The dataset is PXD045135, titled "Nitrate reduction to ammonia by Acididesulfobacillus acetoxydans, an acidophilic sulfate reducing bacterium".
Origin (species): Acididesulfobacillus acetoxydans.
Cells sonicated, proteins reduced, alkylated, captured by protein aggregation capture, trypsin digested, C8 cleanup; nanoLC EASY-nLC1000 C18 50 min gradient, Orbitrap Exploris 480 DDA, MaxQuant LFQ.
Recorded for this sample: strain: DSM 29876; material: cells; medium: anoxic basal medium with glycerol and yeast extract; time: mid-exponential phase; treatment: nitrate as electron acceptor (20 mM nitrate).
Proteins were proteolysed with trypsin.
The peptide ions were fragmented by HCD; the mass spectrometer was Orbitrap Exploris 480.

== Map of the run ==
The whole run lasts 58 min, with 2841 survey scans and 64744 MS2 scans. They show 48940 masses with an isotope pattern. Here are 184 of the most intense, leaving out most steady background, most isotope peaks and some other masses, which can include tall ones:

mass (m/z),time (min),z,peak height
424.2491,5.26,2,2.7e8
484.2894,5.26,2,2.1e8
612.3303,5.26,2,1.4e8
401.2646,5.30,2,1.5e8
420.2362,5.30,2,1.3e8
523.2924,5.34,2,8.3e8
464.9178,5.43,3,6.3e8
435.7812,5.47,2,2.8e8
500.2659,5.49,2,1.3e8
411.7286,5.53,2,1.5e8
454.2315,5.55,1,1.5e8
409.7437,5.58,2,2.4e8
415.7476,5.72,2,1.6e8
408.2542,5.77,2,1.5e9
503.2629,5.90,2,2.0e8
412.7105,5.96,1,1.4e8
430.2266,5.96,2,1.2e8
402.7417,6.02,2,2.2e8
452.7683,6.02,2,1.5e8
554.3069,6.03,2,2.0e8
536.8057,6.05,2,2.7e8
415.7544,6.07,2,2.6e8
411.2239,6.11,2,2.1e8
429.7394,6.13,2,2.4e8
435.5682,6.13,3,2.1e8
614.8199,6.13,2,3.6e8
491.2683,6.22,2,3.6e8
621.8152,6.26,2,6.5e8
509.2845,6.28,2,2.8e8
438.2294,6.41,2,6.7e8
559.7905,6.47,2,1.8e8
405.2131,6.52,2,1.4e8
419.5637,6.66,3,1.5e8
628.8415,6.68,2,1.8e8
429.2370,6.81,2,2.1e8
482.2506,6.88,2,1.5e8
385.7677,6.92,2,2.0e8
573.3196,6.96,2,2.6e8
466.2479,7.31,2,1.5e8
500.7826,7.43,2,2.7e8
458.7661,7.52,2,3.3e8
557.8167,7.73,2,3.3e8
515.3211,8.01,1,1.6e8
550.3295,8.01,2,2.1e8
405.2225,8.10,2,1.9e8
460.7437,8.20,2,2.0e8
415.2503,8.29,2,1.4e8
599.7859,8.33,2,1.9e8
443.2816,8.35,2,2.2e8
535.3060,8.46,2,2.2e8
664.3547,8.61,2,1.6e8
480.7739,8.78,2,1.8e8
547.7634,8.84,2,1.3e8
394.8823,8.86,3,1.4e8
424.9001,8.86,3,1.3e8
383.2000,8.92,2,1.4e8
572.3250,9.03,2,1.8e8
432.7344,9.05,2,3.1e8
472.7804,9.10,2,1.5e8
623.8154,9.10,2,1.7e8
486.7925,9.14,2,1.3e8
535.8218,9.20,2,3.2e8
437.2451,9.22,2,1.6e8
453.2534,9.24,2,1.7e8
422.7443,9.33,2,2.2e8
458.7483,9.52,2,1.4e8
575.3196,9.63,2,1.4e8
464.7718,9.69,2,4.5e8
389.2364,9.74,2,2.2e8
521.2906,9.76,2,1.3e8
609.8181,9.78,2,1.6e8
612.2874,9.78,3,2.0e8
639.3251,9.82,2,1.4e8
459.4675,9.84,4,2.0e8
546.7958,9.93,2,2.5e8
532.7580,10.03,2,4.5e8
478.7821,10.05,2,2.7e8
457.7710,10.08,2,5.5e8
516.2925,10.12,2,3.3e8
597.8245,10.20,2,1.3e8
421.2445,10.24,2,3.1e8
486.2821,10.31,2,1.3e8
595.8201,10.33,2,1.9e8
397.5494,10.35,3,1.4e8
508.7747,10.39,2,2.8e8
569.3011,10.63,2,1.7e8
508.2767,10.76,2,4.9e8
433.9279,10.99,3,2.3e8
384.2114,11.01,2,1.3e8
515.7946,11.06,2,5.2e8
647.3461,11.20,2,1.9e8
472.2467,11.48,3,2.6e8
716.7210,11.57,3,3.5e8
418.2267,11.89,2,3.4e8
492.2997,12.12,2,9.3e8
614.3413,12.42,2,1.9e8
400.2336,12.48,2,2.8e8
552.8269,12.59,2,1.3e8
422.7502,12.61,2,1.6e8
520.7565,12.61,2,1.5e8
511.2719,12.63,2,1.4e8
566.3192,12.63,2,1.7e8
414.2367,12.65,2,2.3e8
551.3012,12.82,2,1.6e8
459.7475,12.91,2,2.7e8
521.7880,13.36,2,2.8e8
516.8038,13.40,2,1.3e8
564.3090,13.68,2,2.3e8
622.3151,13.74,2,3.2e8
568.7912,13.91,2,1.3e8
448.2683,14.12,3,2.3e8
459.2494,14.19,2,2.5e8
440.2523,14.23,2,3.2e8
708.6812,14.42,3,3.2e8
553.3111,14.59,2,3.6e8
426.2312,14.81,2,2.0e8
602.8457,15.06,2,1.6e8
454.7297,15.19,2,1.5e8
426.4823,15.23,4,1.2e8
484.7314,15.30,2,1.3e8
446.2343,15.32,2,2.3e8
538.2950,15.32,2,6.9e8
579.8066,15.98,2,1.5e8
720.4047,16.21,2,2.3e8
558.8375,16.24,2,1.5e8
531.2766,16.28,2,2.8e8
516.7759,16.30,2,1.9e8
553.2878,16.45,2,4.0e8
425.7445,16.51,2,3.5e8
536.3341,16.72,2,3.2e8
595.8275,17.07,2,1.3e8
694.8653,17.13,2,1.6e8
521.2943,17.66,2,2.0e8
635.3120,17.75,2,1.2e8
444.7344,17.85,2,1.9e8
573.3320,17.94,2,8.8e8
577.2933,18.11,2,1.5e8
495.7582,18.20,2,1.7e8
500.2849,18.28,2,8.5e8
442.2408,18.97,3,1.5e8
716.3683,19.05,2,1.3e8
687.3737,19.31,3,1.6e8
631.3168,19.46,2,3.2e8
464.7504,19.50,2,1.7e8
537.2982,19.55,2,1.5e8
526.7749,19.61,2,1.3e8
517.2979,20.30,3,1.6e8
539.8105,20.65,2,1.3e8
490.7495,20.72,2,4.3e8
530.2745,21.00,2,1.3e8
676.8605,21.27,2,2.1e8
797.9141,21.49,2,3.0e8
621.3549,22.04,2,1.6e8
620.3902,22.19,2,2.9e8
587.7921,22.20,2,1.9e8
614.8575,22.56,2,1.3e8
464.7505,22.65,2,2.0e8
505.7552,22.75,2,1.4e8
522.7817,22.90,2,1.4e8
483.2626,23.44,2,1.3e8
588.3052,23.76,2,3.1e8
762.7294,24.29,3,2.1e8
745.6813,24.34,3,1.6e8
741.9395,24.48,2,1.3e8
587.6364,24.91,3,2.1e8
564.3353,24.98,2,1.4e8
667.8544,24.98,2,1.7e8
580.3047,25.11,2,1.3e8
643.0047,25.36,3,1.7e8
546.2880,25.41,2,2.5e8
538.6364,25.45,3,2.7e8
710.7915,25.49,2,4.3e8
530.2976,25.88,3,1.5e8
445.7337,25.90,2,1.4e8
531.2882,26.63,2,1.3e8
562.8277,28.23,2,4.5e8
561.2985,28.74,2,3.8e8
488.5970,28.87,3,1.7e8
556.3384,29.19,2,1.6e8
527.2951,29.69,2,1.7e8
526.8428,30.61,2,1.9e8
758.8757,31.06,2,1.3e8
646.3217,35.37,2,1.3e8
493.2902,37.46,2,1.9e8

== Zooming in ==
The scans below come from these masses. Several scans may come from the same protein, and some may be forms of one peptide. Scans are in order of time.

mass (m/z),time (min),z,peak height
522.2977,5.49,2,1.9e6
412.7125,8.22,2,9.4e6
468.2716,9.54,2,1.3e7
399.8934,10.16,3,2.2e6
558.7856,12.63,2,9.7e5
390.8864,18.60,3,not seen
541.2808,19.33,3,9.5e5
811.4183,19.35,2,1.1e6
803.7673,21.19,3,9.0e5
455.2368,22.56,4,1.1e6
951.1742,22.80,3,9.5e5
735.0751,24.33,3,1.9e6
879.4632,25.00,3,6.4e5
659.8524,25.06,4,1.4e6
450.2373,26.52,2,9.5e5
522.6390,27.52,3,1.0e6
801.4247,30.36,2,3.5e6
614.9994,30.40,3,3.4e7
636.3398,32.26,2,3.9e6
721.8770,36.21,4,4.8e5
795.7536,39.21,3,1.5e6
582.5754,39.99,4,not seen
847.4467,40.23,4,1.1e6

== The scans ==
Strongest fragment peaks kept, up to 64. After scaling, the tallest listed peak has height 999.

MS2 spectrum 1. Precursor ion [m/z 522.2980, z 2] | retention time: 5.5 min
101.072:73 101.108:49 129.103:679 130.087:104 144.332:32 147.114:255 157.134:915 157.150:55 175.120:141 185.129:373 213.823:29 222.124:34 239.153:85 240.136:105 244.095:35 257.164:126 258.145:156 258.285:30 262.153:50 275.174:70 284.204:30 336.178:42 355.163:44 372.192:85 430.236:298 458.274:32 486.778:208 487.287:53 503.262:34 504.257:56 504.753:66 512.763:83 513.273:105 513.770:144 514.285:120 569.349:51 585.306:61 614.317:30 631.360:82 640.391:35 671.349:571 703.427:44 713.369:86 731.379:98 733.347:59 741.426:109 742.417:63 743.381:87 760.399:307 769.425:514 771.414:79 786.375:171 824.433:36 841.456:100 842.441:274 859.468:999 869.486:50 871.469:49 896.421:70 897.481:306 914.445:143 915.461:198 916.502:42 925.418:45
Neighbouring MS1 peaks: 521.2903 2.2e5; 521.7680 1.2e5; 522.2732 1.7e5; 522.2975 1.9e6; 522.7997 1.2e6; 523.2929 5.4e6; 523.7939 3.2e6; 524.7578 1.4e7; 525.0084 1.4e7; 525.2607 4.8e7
Plausible peptides: {"AIVERAEQK": "near certain, 99%"}
From: Trimethylamine methyltransferase MttB (DEACI_1268, A0A8S0Y2C3)
Annotated peaks: imm(Q) (101.072); imm(K) (101.108); y1-H2O (129.103); y1-NH3 (130.087); y1 (147.114); a2 (157.134); b2 (185.129); y2-H2O (257.164); y2-NH3 (258.145); y2 (275.174); b3 (284.204); y6-NH3 2+ (372.192); y7 2+ (430.236); y8 2+ (486.778); b5 (569.349); y5 (631.360); b6 (640.391); a7 (741.426); y6-NH3 (743.381); y6 (760.399); b7 (769.425); y7-H2O (841.456); y7-NH3 (842.441); y7 (859.468); a8 (869.486); b8 (897.481)

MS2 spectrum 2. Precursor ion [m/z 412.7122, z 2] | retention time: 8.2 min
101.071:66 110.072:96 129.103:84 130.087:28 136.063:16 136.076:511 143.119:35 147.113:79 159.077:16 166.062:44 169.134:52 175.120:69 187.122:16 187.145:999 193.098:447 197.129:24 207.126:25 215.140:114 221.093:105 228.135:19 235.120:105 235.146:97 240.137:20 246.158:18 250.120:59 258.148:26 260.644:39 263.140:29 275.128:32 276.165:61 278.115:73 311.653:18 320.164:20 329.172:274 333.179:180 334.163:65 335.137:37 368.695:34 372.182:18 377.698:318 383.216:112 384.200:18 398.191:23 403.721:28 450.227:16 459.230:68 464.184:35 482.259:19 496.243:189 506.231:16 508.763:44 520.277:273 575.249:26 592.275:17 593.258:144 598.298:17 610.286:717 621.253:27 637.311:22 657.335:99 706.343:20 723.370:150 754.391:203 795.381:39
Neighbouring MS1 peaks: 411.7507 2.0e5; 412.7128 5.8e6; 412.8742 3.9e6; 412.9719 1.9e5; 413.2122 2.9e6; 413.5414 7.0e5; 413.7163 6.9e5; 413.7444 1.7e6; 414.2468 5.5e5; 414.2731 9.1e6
Plausible peptides: {"TLNYGEK": "near certain, 99%"}
From: Ribonuclease TTHA0252 (DEACI_2522, A0A8S0WGF7)
Annotated peaks: y1-H2O (129.103); y1-NH3 (130.087); imm(Y) (136.076); y1 (147.113); a2 (187.145); b2-H2O (197.129); b2 (215.140); LN internal (228.135); NY-CO internal (250.120); y2-H2O (258.148); NY internal (278.115); y3 (333.179); NYG internal (335.137); y4 (496.243); y5-H2O (592.275); y5-NH3 (593.258); y5 (610.286); y6-NH3 (706.343); y6 (723.370)
Further peaks fit a co-eluting peptide: GYVYPHHHAR, charge 3, m/z 412.87; its peaks: y1 (175.120); b2 (221.093); y2 (246.158); b3 (320.164); y3 (383.216); y4 (520.277); y5 (657.335); y6 (754.391)

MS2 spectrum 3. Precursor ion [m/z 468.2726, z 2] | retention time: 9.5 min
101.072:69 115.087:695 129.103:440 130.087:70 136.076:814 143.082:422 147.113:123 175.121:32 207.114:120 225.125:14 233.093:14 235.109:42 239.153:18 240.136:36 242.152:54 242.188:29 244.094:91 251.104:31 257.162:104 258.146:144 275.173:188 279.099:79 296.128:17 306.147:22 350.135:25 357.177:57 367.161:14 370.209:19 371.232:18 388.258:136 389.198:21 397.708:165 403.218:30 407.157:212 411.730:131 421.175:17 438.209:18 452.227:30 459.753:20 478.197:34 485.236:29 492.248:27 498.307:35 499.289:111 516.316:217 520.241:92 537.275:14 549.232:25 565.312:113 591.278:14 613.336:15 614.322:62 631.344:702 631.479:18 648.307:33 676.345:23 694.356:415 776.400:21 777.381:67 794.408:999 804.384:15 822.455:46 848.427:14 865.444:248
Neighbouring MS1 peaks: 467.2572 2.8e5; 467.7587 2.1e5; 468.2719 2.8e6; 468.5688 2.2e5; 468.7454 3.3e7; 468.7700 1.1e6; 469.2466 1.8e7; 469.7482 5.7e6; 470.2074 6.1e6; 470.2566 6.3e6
Plausible peptides: {"LKELNYR": "very likely, 85%", "something else": "long shot, 15%"}
From: Ribonuclease TTHA0252 (DEACI_2522, A0A8S0WGF7)
Annotated peaks: imm(Y) (136.076); y1 (175.121); b2 (242.188); ELN internal (357.177); b3 (371.232); y6-NH3 2+ (403.218); y6 2+ (411.730); y3 (452.227); precursor-NH3 2+ (459.753); ELNY internal (520.241); y4 (565.312); y5-H2O (676.345); y5 (694.356); y6 (822.455)
Further peaks fit a co-eluting peptide: AAYDQIQK, charge 2, m/z 468.75; its peaks: b2 (143.082); y1 (147.113); y2 (275.173); b3 (306.147); y3 (388.258); b4 (421.175); y4 (516.316); b5 (549.232); y5 (631.344); y6 (794.408); y7 (865.444)

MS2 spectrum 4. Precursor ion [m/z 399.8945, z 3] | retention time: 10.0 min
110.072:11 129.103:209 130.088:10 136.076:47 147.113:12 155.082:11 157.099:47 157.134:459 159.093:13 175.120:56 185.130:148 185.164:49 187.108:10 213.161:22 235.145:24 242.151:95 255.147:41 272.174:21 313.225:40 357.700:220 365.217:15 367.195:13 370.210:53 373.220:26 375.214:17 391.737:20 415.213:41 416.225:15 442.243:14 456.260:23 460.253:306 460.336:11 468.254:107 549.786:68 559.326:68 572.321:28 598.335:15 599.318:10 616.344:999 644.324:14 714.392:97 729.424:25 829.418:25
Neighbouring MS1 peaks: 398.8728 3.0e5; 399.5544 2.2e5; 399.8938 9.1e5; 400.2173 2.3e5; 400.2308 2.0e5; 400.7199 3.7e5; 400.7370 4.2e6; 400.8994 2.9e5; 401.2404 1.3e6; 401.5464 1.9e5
Plausible peptides: {"GVLVDPGGEAKR": "very likely, 90%"}
From: Beta-lactamase domain protein (DEACI_2376, A0A8S0W8B6)
Annotated peaks: a2 (129.103); b2 (157.099); y1 (175.120); y7 2+ (357.700); y8 2+ (415.213); y7 (714.392); y8 (829.418)
Further peaks fit a co-eluting peptide: ALGVSTPR, charge 2, m/z 400.74; its peaks: b2 (185.130); b3 (242.151); y2 (272.174); y3 (373.220); y4 (460.253); y5 (559.326); y6 (616.344); y7 (729.424)

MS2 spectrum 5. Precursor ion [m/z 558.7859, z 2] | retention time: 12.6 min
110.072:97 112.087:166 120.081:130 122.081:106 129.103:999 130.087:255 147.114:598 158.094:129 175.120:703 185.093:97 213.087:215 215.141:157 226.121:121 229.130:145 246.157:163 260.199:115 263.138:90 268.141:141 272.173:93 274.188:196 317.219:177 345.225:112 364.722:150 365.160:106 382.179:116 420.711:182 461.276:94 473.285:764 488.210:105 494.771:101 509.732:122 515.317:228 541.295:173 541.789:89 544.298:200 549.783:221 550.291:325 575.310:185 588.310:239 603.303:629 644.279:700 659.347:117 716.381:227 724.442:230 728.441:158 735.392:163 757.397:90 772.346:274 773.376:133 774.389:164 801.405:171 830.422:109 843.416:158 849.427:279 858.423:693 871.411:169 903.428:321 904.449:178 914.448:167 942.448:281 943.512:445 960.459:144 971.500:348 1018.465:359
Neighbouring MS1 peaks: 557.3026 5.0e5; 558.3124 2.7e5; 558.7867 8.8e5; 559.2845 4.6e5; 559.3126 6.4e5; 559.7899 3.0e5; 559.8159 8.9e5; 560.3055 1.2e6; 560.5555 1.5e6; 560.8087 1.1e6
Plausible peptides: {"(pyro)-QRNFDQVAR": "near certain, 99%"}
From: Ribonuclease TTHA0252 (DEACI_2522, A0A8S0WGF7)
Annotated peaks: imm(R-NH3) (112.087); imm(F) (120.081); y1-NH3 (158.094); y1 (175.120); y2-NH3 (229.130); y2 (246.157); b2 (268.141); y3 (345.225); b3-NH3 (365.160); b3 (382.179); y4 (473.285); precursor-H2O 2+ (549.783); y5 (588.310); b5 (644.279); b6 (772.346); a7 (843.416); y7 (849.427); b7 (871.411); a8 (914.448); b8 (942.448)
Further peaks fit a co-eluting peptide: GRGGAGFPTGLK, charge 2, m/z 559.31; its peaks: y1 (147.114); y2 (260.199); y3 (317.219); y5 (515.317); b7 (603.303); b9 (801.405); b10 (858.423)

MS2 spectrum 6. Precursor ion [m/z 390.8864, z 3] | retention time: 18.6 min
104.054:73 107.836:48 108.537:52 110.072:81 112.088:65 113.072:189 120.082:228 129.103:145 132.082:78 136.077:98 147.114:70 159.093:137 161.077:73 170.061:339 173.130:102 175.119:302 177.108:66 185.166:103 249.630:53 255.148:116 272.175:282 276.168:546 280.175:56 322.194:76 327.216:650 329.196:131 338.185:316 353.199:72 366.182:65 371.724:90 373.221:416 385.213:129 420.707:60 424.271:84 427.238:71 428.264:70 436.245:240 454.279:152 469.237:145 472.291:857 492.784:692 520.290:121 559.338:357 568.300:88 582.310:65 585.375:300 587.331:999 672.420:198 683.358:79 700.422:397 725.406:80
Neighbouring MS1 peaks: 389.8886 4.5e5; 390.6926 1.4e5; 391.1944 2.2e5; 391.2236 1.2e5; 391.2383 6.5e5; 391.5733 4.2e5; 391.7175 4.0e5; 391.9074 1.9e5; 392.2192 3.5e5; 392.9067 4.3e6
Plausible peptides: {"WLESLRNPR": "near certain, 99%"}
From: Ribonuclease TTHA0252 (DEACI_2522, A0A8S0WGF7)
Annotated peaks: imm(R-NH3) (112.088); imm(W) (159.093); y1 (175.119); y2-NH3 (255.148); y2 (272.175); y6 2+ (371.724); precursor-NH3 3+ (385.213); y7-H2O 2+ (427.238); y7 2+ (436.245); y8 2+ (492.784); y6-NH3 (725.406)
Further peaks fit a co-eluting peptide: RLGPYLVTPR, charge 3, m/z 391.24; its peaks: b3 (327.216); y3 (373.221); b4 (424.271); y4 (472.291); y5 (585.375); b5 (587.331); b6 (700.422)

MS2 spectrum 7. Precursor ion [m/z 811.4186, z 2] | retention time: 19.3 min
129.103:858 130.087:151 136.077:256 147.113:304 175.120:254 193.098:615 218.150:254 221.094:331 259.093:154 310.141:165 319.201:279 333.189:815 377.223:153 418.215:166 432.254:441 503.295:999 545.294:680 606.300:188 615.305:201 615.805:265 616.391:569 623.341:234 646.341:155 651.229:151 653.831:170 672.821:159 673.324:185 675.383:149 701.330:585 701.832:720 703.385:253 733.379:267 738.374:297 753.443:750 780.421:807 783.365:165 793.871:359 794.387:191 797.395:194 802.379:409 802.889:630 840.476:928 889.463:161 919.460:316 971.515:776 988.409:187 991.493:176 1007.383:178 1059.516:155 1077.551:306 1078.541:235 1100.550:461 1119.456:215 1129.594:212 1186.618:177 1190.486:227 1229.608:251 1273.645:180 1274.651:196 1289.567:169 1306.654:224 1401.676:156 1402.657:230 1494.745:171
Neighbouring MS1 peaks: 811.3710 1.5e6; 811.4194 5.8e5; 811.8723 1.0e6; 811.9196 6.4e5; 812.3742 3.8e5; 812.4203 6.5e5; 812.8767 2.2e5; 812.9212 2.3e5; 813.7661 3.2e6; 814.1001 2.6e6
Plausible peptides: {"KGYSGPIWSTPETAK": "near certain, 99%"}
From: Ribonuclease TTHA0252 (DEACI_2522, A0A8S0WGF7)
Annotated peaks: y1-H2O (129.103); y1-NH3 (130.087); imm(Y) (136.077); y1 (147.113); y2 (218.150); y3 (319.201); b4-H2O (418.215); y5 (545.294); y6 (646.341); a7 (675.383); b7 (703.385); y7 (733.379); b14 2+ (738.374); b8 (889.463); y8 (919.460); b10-H2O (1059.516); b10 (1077.551); y10 (1129.594); y11 (1186.618); y12 (1273.645); y12 isotope (1274.651)
Further peaks fit a co-eluting peptide: GYGDEEMSHLAVASR, charge 2, m/z 811.37; its peaks: y1 (175.120); b2 (221.094); y3 (333.189); y5 (503.295); b6 (651.229); y7 (753.443); y8 (840.476); y9 (971.515); b10 (1119.456); b11 (1190.486); y11 (1229.608)

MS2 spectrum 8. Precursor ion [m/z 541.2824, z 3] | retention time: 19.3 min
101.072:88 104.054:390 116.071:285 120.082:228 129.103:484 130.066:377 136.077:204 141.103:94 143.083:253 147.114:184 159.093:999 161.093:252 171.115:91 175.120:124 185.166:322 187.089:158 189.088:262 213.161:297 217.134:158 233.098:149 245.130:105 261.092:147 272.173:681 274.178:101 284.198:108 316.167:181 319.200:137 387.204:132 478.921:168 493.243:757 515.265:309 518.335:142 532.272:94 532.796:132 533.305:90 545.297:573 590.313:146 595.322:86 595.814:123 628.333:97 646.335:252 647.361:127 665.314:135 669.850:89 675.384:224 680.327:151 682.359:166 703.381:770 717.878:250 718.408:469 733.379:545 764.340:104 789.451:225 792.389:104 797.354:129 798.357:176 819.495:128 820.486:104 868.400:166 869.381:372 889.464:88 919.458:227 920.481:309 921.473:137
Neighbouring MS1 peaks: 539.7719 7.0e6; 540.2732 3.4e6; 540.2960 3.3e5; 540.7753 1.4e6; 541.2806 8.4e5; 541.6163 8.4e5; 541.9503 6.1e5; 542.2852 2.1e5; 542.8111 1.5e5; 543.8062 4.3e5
Same neutral mass as scan 7, at another charge and at about the same time. Shared peaks include that scan's b7, b8, y1, y3, y5, y7 and y8.
Plausible peptides: {"KGYSGPIWSTPETAK": "near certain, 99%"}
From: Ribonuclease TTHA0252 (DEACI_2522, A0A8S0WGF7)
Annotated peaks: y1-H2O (129.103); imm(Y) (136.077); y1 (147.114); imm(W) (159.093); y3 (319.200); IWS internal (387.204); b5 (493.243); y5 (545.297); y6-H2O (628.333); a7 (675.384); PIWSTP internal (682.359); b7 (703.381); y7 (733.379); b8 (889.464); y8 (919.458)

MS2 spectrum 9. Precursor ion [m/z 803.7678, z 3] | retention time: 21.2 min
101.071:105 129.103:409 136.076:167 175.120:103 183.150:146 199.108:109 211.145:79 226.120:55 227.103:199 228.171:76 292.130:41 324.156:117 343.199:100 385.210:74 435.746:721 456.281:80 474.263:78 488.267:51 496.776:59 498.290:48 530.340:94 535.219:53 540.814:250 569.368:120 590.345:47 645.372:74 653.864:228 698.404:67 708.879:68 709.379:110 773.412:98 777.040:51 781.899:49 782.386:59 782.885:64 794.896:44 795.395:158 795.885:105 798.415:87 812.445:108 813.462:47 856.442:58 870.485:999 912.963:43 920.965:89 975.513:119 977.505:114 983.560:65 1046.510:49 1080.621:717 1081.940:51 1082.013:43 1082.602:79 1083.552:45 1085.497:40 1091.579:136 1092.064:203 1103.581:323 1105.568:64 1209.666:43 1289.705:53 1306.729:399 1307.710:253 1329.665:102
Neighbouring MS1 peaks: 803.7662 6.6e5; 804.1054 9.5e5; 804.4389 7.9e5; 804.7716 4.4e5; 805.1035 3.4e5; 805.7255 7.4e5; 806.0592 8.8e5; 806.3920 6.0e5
Plausible peptides: {"VKDIIENYQPEPLPQDVQKR": "near certain, 99%"}
From: Trimethylamine methyltransferase MttB (DEACI_1268, A0A8S0Y2C3)
Annotated peaks: imm(Q) (101.071); imm(Y) (136.076); y1 (175.120); PE-CO internal (199.108); b2-NH3 (211.145); QP internal (226.120); PE internal (227.103); b2 (228.171); YQ internal (292.130); PEP internal (324.156); b3 (343.199); y7 2+ (435.746); b4 (456.281); b8 2+ (488.267); y4 (530.340); ENYQ internal (535.219); y9 2+ (540.814); b5 (569.368); y5 (645.372); y11 2+ (653.864); b6 (698.404); y12-H2O 2+ (708.879); y12-NH3 2+ (709.379); y6 (773.412); b7 (812.445); y14 2+ (856.442); y7 (870.485); y15 2+ (920.965); b8 (975.513); y16 2+ (977.505); y8 (983.560); y9 (1080.621); y18 2+ (1091.579); b9 (1103.581); y10 (1209.666); y11-NH3 (1289.705); y11 (1306.729); b11 (1329.665)

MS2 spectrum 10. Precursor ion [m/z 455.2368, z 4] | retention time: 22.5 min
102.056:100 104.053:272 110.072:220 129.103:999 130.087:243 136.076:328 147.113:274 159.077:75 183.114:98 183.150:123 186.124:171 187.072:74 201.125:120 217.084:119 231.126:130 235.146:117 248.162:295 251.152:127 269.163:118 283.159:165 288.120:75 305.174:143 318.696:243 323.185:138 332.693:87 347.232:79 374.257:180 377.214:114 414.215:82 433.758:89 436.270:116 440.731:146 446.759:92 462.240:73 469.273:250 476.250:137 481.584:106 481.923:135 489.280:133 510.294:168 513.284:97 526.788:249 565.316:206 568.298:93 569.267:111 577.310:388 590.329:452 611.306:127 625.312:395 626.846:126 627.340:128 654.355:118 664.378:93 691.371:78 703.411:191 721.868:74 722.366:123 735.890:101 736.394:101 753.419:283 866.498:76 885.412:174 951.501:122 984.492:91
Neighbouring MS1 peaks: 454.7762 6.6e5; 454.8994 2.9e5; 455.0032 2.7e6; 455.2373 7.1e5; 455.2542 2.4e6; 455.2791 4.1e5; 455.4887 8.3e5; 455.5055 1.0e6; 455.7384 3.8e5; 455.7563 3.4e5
Plausible peptides: {"VYIHVADADMLTDARK": "near certain, 99%"}
From: Beta-lactamase domain protein (DEACI_2376, A0A8S0W8B6)
Annotated peaks: imm(M) (104.053); imm(H) (110.072); y1-H2O (129.103); y1-NH3 (130.087); imm(Y) (136.076); y1 (147.113); y6 3+ (235.146); TDA internal (288.120); y3 (374.257); YIH internal (414.215); y4 (489.280); b4 (513.284); y5 (590.329); y6 (703.411); y13 2+ (721.868); y13 2+ isotope (722.366); b9 (984.492)
Further peaks fit a co-eluting peptide: GKHIEVTDALKDYVTK, charge 4, m/z 455.00; its peaks: b2 (186.124); y2 (248.162); b3 (323.185); y3 (347.232); b4 (436.270); y4 (510.294); b5 (565.316); b6 (664.378); y6 (753.419); y7 (866.498); b9 (951.501)

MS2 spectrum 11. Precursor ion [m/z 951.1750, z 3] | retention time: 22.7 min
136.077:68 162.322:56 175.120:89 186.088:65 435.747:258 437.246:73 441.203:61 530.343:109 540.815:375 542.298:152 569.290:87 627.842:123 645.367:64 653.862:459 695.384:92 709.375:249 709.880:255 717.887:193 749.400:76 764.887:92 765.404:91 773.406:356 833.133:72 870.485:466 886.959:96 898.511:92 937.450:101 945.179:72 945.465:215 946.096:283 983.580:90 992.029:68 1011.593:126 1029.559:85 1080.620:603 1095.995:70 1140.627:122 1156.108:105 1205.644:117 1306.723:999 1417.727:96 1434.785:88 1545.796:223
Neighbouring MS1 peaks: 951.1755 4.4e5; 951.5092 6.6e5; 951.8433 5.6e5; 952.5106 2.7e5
Against scan 9, the neutral mass is about 442.22 Da heavier. Shared peaks include that scan's y5, y7, y7 2+, y8, y9, y9 2+, y11 and y11 2+. Moved by the same mass, divided by the ion's charge: scan 9's b4 to 898.511 (b8 here), b5 to 1011.593 (b9 here), b6 to 1140.627 (b10 here), b8 to 1417.727 (b12 here), b8 2+ to 709.375 (b12 2+ here).
Plausible peptides: {"ANEKVKDIIENYQPEPLPQDVQKR": "near certain, 99%"}
From: Trimethylamine methyltransferase MttB (DEACI_1268, A0A8S0Y2C3)
Annotated peaks: imm(Y) (136.077); y1 (175.120); b2 (186.088); y7 2+ (435.747); y4 (530.343); y9 2+ (540.815); b5 (542.298); b11 2+ (627.842); y5 (645.367); y11 2+ (653.862); b12 2+ (709.375); b12 2+ isotope (709.880); y12 2+ (717.887); b13-NH3 2+ (764.887); b13 2+ (773.406); y7 (870.485); b8 (898.511); precursor-H2O 3+ (945.179); y8 (983.580); b9 (1011.593); y9 (1080.620); b10 (1140.627); y11 (1306.723); b12 (1417.727); y12 (1434.785); b13 (1545.796)

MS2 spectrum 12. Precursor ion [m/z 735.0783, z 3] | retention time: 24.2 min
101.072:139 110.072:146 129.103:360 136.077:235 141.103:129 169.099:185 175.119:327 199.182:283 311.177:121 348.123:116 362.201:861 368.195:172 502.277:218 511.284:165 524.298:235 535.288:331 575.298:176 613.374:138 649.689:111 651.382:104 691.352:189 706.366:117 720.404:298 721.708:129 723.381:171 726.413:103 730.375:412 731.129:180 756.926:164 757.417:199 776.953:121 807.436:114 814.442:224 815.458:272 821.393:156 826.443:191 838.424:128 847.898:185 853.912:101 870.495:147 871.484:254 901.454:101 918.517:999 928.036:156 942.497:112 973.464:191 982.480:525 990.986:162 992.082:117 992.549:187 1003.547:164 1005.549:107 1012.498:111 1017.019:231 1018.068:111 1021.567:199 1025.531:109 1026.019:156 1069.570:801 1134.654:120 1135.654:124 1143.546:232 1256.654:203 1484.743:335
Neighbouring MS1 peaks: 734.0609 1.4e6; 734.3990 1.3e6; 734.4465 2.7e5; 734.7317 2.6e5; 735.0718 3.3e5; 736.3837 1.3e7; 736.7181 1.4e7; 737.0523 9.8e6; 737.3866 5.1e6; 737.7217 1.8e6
Plausible peptides: {"RAPAQPWLTIPAESGVRPEK": "very likely, 90%"}
From: Ribonuclease TTHA0252 (DEACI_2522, A0A8S0WGF7)
Annotated peaks: imm(Q) (101.072); y1-H2O (129.103); b6 2+ (311.177); b9-H2O 2+ (502.277); b9 2+ (511.284); b5 (524.298); y10 2+ (535.288); b7 (807.436); b9-H2O (1003.547); b9 (1021.567); y10 (1069.570); b10 (1134.654); b10 isotope (1135.654)

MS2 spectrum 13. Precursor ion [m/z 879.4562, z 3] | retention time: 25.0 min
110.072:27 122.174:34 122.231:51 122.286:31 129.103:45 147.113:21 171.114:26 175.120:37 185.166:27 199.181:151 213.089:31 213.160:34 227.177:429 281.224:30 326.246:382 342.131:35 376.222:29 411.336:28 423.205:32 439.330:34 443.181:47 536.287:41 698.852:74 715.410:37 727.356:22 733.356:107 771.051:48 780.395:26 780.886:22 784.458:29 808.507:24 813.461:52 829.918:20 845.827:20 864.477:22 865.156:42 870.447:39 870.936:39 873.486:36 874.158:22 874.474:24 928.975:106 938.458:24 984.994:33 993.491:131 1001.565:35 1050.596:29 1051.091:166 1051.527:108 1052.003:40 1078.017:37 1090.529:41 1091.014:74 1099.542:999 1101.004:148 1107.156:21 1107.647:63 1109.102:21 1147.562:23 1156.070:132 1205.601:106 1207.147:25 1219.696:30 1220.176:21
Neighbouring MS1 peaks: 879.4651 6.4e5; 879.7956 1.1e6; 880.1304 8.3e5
Plausible peptides: {"LLVLPDETPVYPGHGESTTIGRER": "very likely, 90%"}
From: Beta-lactamase domain protein (DEACI_2376, A0A8S0W8B6)
Annotated peaks: imm(H) (110.072); IG internal (171.114); y1 (175.120); LV-CO internal (185.166); a2 (199.181); PD internal (213.089); LV internal (213.160); b2 (227.177); b3 (326.246); PDE internal (342.131); a4 (411.336); b4 (439.330); PDET internal (443.181); y13 2+ (698.852); y21 3+ (771.051); y14 2+ (780.395); y15 2+ (829.918); y17 2+ (928.975); y18 2+ (993.491); y20-H2O 2+ (1090.529); y20-NH3 2+ (1091.014); y20 2+ (1099.542); y21-NH3 2+ (1147.562); y21 2+ (1156.070); y22 2+ (1205.601)

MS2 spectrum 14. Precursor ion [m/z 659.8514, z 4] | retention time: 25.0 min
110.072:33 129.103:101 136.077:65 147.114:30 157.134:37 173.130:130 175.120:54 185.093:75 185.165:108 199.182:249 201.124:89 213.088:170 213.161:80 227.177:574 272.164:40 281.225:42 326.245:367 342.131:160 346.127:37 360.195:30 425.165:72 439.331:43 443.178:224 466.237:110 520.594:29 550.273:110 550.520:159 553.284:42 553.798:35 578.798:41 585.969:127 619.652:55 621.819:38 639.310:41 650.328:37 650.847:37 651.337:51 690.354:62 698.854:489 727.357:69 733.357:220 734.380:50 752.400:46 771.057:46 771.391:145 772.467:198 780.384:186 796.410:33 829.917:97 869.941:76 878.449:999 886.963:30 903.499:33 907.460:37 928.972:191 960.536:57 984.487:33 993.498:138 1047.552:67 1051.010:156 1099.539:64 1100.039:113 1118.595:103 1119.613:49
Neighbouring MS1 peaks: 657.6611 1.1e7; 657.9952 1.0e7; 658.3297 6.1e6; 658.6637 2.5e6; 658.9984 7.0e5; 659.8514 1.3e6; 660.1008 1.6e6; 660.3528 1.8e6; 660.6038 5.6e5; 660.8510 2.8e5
The same neutral mass as scan 13, at another charge and at about the same time. Recurring here: scan 13's y1, y13 2+, y14 2+, y15 2+, y17 2+, y18 2+, y20 2+ and y21 3+.
Plausible peptides: {"LLVLPDETPVYPGHGESTTIGRER": "near certain, 99%"}
From: Beta-lactamase domain protein (DEACI_2376, A0A8S0W8B6)
Annotated peaks: imm(H) (110.072); imm(Y) (136.077); y1 (175.120); PD-CO internal (185.093); LV-CO internal (185.165); a2 (199.182); PD internal (213.088); LV internal (213.161); b2 (227.177); TIG internal (272.164); b3 (326.245); PDE internal (342.131); DET internal (346.127); PVY internal (360.195); b4 (439.331); PDET internal (443.178); y13 3+ (466.237); y14 3+ (520.594); y10 2+ (553.284); y16 3+ (585.969); y17 3+ (619.652); y11 2+ (621.819); y12 2+ (650.328); y13 2+ (698.854); y20 3+ (733.357); y21 3+ (771.057); y14-H2O 2+ (771.391); y14 2+ (780.384); y15 2+ (829.917); y16-NH3 2+ (869.941); y16 2+ (878.449); y17 2+ (928.972); b9-H2O (960.536); y18-H2O 2+ (984.487); y18 2+ (993.498); y19 2+ (1051.010); y20 2+ (1099.539); y20 2+ isotope (1100.039)

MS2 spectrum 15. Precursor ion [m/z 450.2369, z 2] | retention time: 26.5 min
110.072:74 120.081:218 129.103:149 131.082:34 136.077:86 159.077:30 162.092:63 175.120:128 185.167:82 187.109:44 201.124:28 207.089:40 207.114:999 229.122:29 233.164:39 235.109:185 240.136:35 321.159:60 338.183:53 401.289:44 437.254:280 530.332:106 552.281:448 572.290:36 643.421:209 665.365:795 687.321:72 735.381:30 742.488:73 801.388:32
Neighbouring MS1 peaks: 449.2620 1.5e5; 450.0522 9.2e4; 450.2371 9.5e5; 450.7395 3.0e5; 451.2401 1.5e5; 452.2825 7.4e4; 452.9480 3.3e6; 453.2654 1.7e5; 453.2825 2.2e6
Plausible peptides: {"SFLDVYR": "near certain, 99%"}
From: Flavin-dependent thymidylate synthase (thyX, A0A8S0WLM2)
Annotated peaks: imm(F) (120.081); imm(Y) (136.077); y1 (175.120); LD-CO internal (201.124); a2 (207.114); LD internal (229.122); b2 (235.109); y2-NH3 (321.159); y2 (338.183); y3 (437.254); y4 (552.281); y5 (665.365)

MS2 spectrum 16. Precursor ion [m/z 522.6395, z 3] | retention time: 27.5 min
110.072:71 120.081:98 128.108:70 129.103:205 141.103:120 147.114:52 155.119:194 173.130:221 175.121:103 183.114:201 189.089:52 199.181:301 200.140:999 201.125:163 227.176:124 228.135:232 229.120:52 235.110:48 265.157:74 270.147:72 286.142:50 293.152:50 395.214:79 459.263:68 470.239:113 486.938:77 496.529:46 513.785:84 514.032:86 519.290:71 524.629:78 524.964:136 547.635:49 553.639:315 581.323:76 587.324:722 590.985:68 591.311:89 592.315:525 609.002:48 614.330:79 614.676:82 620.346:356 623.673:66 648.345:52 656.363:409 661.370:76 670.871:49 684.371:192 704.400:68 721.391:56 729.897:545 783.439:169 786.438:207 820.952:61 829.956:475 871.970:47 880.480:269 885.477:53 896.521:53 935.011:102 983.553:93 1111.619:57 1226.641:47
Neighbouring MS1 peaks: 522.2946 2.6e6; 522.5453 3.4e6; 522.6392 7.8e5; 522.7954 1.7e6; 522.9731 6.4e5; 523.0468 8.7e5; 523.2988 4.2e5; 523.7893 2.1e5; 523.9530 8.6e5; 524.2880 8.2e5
Plausible peptides: {"LLLDGASLVTIHGEK": "very likely, 90%"}
From: Ribonuclease TTHA0252 (DEACI_2522, A0A8S0WGF7)
Annotated peaks: imm(H) (110.072); y1-H2O (129.103); y1 (147.114); a2 (199.181); b2 (227.176); y4 (470.239); y10-NH3 2+ (519.290); y13-H2O 2+ (661.370); y6 (684.371); y7 (783.439); y8 (896.521); y9 (983.553); y11 (1111.619); y12 (1226.641)

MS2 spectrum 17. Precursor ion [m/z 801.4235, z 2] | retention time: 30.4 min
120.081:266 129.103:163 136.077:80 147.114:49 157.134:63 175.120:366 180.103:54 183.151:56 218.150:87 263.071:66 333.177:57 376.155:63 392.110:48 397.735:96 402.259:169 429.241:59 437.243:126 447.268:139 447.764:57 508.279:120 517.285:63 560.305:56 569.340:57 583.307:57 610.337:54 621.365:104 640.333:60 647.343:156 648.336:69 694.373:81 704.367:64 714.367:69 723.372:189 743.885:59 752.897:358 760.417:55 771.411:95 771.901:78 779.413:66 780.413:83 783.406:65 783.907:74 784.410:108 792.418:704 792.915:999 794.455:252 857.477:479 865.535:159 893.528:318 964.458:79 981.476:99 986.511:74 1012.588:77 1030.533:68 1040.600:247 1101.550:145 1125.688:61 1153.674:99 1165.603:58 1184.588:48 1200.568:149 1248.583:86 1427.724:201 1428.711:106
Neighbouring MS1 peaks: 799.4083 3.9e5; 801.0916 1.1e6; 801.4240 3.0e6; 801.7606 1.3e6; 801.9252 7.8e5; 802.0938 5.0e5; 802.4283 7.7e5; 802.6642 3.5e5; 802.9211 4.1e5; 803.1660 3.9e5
Plausible peptides: {"PPLEAIYTAEDARR": "near certain, 99%"}
From: Ribonuclease TTHA0252 (DEACI_2522, A0A8S0WGF7)
Annotated peaks: imm(Y) (136.077); y1 (175.120); y3 (402.259); b4 (437.243); b5 (508.279); y4 (517.285); y10 2+ (583.307); b6 (621.365); y12 2+ (704.367); b13 2+ (714.367); y13-H2O 2+ (743.885); y13 2+ (752.897); precursor-H2O 2+ (792.418); precursor-NH3 2+ (792.915); y8-NH3 (964.458); y8 (981.476); y10 (1165.603); b11 (1200.568); b13 (1427.724)

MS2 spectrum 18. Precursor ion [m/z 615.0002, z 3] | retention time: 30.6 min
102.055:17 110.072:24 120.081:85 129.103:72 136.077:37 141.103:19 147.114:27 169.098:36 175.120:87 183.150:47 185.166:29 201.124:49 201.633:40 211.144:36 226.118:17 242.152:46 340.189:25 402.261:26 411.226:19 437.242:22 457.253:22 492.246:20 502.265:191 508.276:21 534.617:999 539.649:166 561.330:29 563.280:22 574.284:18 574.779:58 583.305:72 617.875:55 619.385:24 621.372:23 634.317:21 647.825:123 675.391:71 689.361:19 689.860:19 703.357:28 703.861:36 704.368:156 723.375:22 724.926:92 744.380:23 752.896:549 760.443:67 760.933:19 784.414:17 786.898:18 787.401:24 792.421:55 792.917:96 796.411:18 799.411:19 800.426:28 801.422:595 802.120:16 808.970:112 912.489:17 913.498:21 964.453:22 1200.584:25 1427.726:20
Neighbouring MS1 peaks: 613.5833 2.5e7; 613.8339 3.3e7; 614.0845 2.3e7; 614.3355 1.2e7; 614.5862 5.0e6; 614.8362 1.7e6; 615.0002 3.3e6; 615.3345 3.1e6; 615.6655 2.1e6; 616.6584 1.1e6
Compared with scan 17, the neutral mass is about 241.15 Da heavier. Recurring here: scan 17's y1, y3, y10 2+, y12 2+ and y13 2+.
Plausible peptides: {"AGLPPLEAIYTAEDARR": "very likely, 90%"}
From: Ribonuclease TTHA0252 (DEACI_2522, A0A8S0WGF7)
Annotated peaks: imm(E) (102.055); imm(Y) (136.077); y1 (175.120); LP-CO internal (183.150); y3 2+ (201.633); LP internal (211.144); b3 (242.152); PLE internal (340.189); y3 (402.261); PLEA internal (411.226); PPLE internal (437.242); PPLEA internal (508.276); y14 3+ (534.617); y10 2+ (583.305); y11 2+ (647.825); y12 2+ (704.368); y13-NH3 2+ (744.380); y13 2+ (752.896); y14-H2O 2+ (792.421); y14-H2O 2+ isotope (792.917); y14 2+ (801.422); y8-NH3 (964.453)

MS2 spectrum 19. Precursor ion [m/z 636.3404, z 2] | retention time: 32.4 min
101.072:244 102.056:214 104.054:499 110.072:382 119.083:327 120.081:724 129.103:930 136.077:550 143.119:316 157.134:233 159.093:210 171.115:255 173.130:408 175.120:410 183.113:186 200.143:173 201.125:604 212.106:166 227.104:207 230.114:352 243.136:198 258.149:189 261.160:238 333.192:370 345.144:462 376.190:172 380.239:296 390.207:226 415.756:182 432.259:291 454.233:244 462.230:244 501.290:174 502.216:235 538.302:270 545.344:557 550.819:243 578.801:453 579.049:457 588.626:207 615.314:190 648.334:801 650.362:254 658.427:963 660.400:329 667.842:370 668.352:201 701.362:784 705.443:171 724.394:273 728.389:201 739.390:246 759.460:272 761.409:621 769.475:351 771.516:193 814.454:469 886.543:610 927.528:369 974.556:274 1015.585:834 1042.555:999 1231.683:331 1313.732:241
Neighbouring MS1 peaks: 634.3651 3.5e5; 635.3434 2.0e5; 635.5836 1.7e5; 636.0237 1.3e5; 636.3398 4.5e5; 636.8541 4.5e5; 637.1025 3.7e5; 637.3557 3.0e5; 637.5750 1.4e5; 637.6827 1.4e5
Plausible peptides: {"TQDLLYYISR": "near certain, 99%"}
From: Ribonuclease TTHA0252 (DEACI_2522, A0A8S0WGF7)
Annotated peaks: imm(Q) (101.072); imm(Y) (136.077); y1 (175.120); b2-H2O (212.106); b2 (230.114); b3 (345.144); y4 (538.302); y5 (701.362); y6 (814.454); y7 (927.528); y8 (1042.555)

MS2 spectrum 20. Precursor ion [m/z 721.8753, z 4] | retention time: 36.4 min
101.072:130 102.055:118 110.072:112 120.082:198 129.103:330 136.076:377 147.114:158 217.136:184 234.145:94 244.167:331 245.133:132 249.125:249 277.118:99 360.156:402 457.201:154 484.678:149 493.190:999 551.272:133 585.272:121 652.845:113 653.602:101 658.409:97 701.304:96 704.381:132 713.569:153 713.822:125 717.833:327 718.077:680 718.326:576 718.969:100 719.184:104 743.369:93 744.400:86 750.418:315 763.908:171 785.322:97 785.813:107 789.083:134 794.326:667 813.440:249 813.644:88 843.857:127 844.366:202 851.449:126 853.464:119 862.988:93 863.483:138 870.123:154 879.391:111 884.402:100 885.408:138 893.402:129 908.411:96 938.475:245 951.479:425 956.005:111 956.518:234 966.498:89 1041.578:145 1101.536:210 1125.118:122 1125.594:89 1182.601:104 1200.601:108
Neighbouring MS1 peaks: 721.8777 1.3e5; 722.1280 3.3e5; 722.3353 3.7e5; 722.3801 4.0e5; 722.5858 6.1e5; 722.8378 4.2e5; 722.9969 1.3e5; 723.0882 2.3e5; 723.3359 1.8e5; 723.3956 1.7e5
Plausible peptides: {"EFPFDPAGIDAVVLTHAHTDHSGLIPK": "very likely, 90%"}
From: Ribonuclease TTHA0252 (DEACI_2522, A0A8S0WGF7)
Annotated peaks: a1 (102.055); imm(H) (110.072); imm(F) (120.082); y1-H2O (129.103); y1 (147.114); y2 (244.167); a2 (249.125); b2 (277.118); PFD internal (360.156); PFDPAG internal (585.272); y25 4+ (652.845); y22 3+ (750.418); y14 2+ (763.908); y15 2+ (813.440); y16 2+ (862.988); y16 2+ isotope (863.483); y25 3+ (870.123); y18 2+ (956.005); y22 2+ (1125.118); y23 2+ (1182.601)

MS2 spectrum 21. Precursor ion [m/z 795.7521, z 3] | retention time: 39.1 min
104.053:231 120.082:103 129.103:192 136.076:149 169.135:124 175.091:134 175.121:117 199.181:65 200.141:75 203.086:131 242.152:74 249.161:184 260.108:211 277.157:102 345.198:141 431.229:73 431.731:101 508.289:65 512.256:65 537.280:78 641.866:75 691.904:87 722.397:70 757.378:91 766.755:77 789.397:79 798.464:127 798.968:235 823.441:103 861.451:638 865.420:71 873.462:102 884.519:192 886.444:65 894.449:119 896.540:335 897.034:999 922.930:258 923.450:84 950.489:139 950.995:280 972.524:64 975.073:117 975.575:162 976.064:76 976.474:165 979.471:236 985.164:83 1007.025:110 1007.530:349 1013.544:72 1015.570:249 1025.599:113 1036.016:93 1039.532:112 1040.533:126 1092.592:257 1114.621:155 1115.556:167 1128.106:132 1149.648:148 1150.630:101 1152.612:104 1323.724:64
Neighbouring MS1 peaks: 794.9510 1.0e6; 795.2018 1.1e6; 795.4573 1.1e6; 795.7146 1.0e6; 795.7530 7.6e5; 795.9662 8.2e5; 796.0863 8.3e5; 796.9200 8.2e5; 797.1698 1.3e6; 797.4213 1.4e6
Plausible peptides: {"MAGLLLEREPWLDPYLRPES": "very likely, 90%"}
From: Flavin-dependent thymidylate synthase (thyX, A0A8S0WLM2)
Annotated peaks: imm(M) (104.053); imm(Y) (136.076); a2 (175.091); b2 (203.086); AGL internal (242.152); b3 (260.108); y7 2+ (431.229); PWLD internal (512.256); y7 (861.451); b8 (884.519); y15 2+ (950.489); y15 2+ isotope (950.995); y8 (976.474); y16 2+ (1007.025); b9 (1013.544); b10-H2O (1092.592)

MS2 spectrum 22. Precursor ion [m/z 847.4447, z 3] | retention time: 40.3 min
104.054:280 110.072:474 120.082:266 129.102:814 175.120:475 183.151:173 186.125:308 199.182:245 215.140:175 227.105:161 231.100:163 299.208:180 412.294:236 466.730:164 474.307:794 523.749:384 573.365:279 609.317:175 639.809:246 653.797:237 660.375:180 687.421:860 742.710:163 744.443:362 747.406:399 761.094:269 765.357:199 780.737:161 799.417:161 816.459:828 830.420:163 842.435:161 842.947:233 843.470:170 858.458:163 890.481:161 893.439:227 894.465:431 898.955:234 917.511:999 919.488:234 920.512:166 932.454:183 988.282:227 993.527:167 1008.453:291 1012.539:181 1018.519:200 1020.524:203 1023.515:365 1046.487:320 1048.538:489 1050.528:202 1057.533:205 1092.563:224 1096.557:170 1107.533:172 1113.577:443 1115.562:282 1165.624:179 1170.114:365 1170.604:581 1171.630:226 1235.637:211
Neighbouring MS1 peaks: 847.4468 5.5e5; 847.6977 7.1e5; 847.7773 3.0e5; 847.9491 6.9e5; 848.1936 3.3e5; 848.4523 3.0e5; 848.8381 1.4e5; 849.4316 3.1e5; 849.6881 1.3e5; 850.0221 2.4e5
Plausible peptides: {"FGKNALIPELGETFEFSSGEVIR": "very likely, 90%"}
From: Ribonuclease TTHA0252 (DEACI_2522, A0A8S0WGF7)
Annotated peaks: imm(F) (120.082); y1 (175.120); y6 (660.375); b7 (744.443); y7 (747.406); y8 (894.465); y16 2+ (898.955); b17-NH3 2+ (932.454); y9 (1023.515); y10 (1170.604)

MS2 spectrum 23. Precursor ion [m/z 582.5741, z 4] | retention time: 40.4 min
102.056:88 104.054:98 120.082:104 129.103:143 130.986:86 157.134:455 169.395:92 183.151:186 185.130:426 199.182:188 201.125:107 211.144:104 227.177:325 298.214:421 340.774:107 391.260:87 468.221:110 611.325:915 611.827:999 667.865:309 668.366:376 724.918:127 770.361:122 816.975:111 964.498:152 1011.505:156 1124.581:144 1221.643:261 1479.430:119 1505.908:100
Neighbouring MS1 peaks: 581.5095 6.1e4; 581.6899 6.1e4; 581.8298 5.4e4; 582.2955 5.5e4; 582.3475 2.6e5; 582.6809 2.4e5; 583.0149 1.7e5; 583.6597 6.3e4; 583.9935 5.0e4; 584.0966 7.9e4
Plausible peptides: no peptide assigned
Part of the spectrum fits: LALLLPLLQGHDWQK, charge 3, m/z 582.35; its peaks: b2 (185.130); b3 (298.214); y6 (770.361); y8 (1011.505); y9 (1124.581); y10 (1221.643)

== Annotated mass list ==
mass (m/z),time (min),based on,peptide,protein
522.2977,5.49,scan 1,AIVERAEQK,Trimethylamine methyltransferase MttB (A0A8S0Y2C3)
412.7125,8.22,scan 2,TLNYGEK,Ribonuclease TTHA0252 (A0A8S0WGF7)
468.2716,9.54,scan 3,LKELNYR,Ribonuclease TTHA0252 (A0A8S0WGF7)
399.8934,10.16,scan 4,GVLVDPGGEAKR,Beta-lactamase domain protein (A0A8S0W8B6)
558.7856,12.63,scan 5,(pyro)-QRNFDQVAR,Ribonuclease TTHA0252 (A0A8S0WGF7)
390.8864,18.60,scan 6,WLESLRNPR,Ribonuclease TTHA0252 (A0A8S0WGF7)
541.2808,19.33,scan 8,KGYSGPIWSTPETAK,Ribonuclease TTHA0252 (A0A8S0WGF7)
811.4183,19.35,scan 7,KGYSGPIWSTPETAK,Ribonuclease TTHA0252 (A0A8S0WGF7)
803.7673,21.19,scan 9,VKDIIENYQPEPLPQDVQKR,Trimethylamine methyltransferase MttB (A0A8S0Y2C3)
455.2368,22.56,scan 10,VYIHVADADMLTDARK,Beta-lactamase domain protein (A0A8S0W8B6)
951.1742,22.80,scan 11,ANEKVKDIIENYQPEPLPQDVQKR,Trimethylamine methyltransferase MttB (A0A8S0Y2C3)
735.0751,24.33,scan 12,RAPAQPWLTIPAESGVRPEK,Ribonuclease TTHA0252 (A0A8S0WGF7)
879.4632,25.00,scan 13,LLVLPDETPVYPGHGESTTIGRER,Beta-lactamase domain protein (A0A8S0W8B6)
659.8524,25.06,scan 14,LLVLPDETPVYPGHGESTTIGRER,Beta-lactamase domain protein (A0A8S0W8B6)
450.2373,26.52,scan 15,SFLDVYR,thyX
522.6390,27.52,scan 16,LLLDGASLVTIHGEK,Ribonuclease TTHA0252 (A0A8S0WGF7)
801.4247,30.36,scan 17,PPLEAIYTAEDARR,Ribonuclease TTHA0252 (A0A8S0WGF7)
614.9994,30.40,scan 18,AGLPPLEAIYTAEDARR,Ribonuclease TTHA0252 (A0A8S0WGF7)
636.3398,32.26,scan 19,TQDLLYYISR,Ribonuclease TTHA0252 (A0A8S0WGF7)
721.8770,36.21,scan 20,EFPFDPAGIDAVVLTHAHTDHSGLIPK,Ribonuclease TTHA0252 (A0A8S0WGF7)
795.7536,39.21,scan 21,MAGLLLEREPWLDPYLRPES,thyX
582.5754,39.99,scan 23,unknown,-
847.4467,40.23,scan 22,FGKNALIPELGETFEFSSGEVIR,Ribonuclease TTHA0252 (A0A8S0WGF7)

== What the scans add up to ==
- Scans 1, 9 and 11: 3 peptides of Trimethylamine methyltransferase MttB (DEACI_1268, A0A8S0Y2C3). These scans cover residues 449-472 and 475-483 of its 485 residues.
- Scans 2, 3, 5, 6, 7, 8, 12, 16, 17, 18, 19, 20 and 22: 12 peptides of Ribonuclease TTHA0252 (DEACI_2522, A0A8S0WGF7). These scans cover residues 39-72, 76-90, 117-133, 140-146, 253-262, 376-390, 447-489, 542-550 and 558-566 of its 568 residues.
- Scans 4, 10, 13 and 14: 3 peptides of Beta-lactamase domain protein (DEACI_2376, A0A8S0W8B6). These scans cover residues 25-36, 75-90 and 175-198 of its 204 residues.
- Scans 15 and 21: 2 peptides of Flavin-dependent thymidylate synthase (thyX, A0A8S0WLM2). These scans cover residues 166-172 and 191-210 of its 210 residues.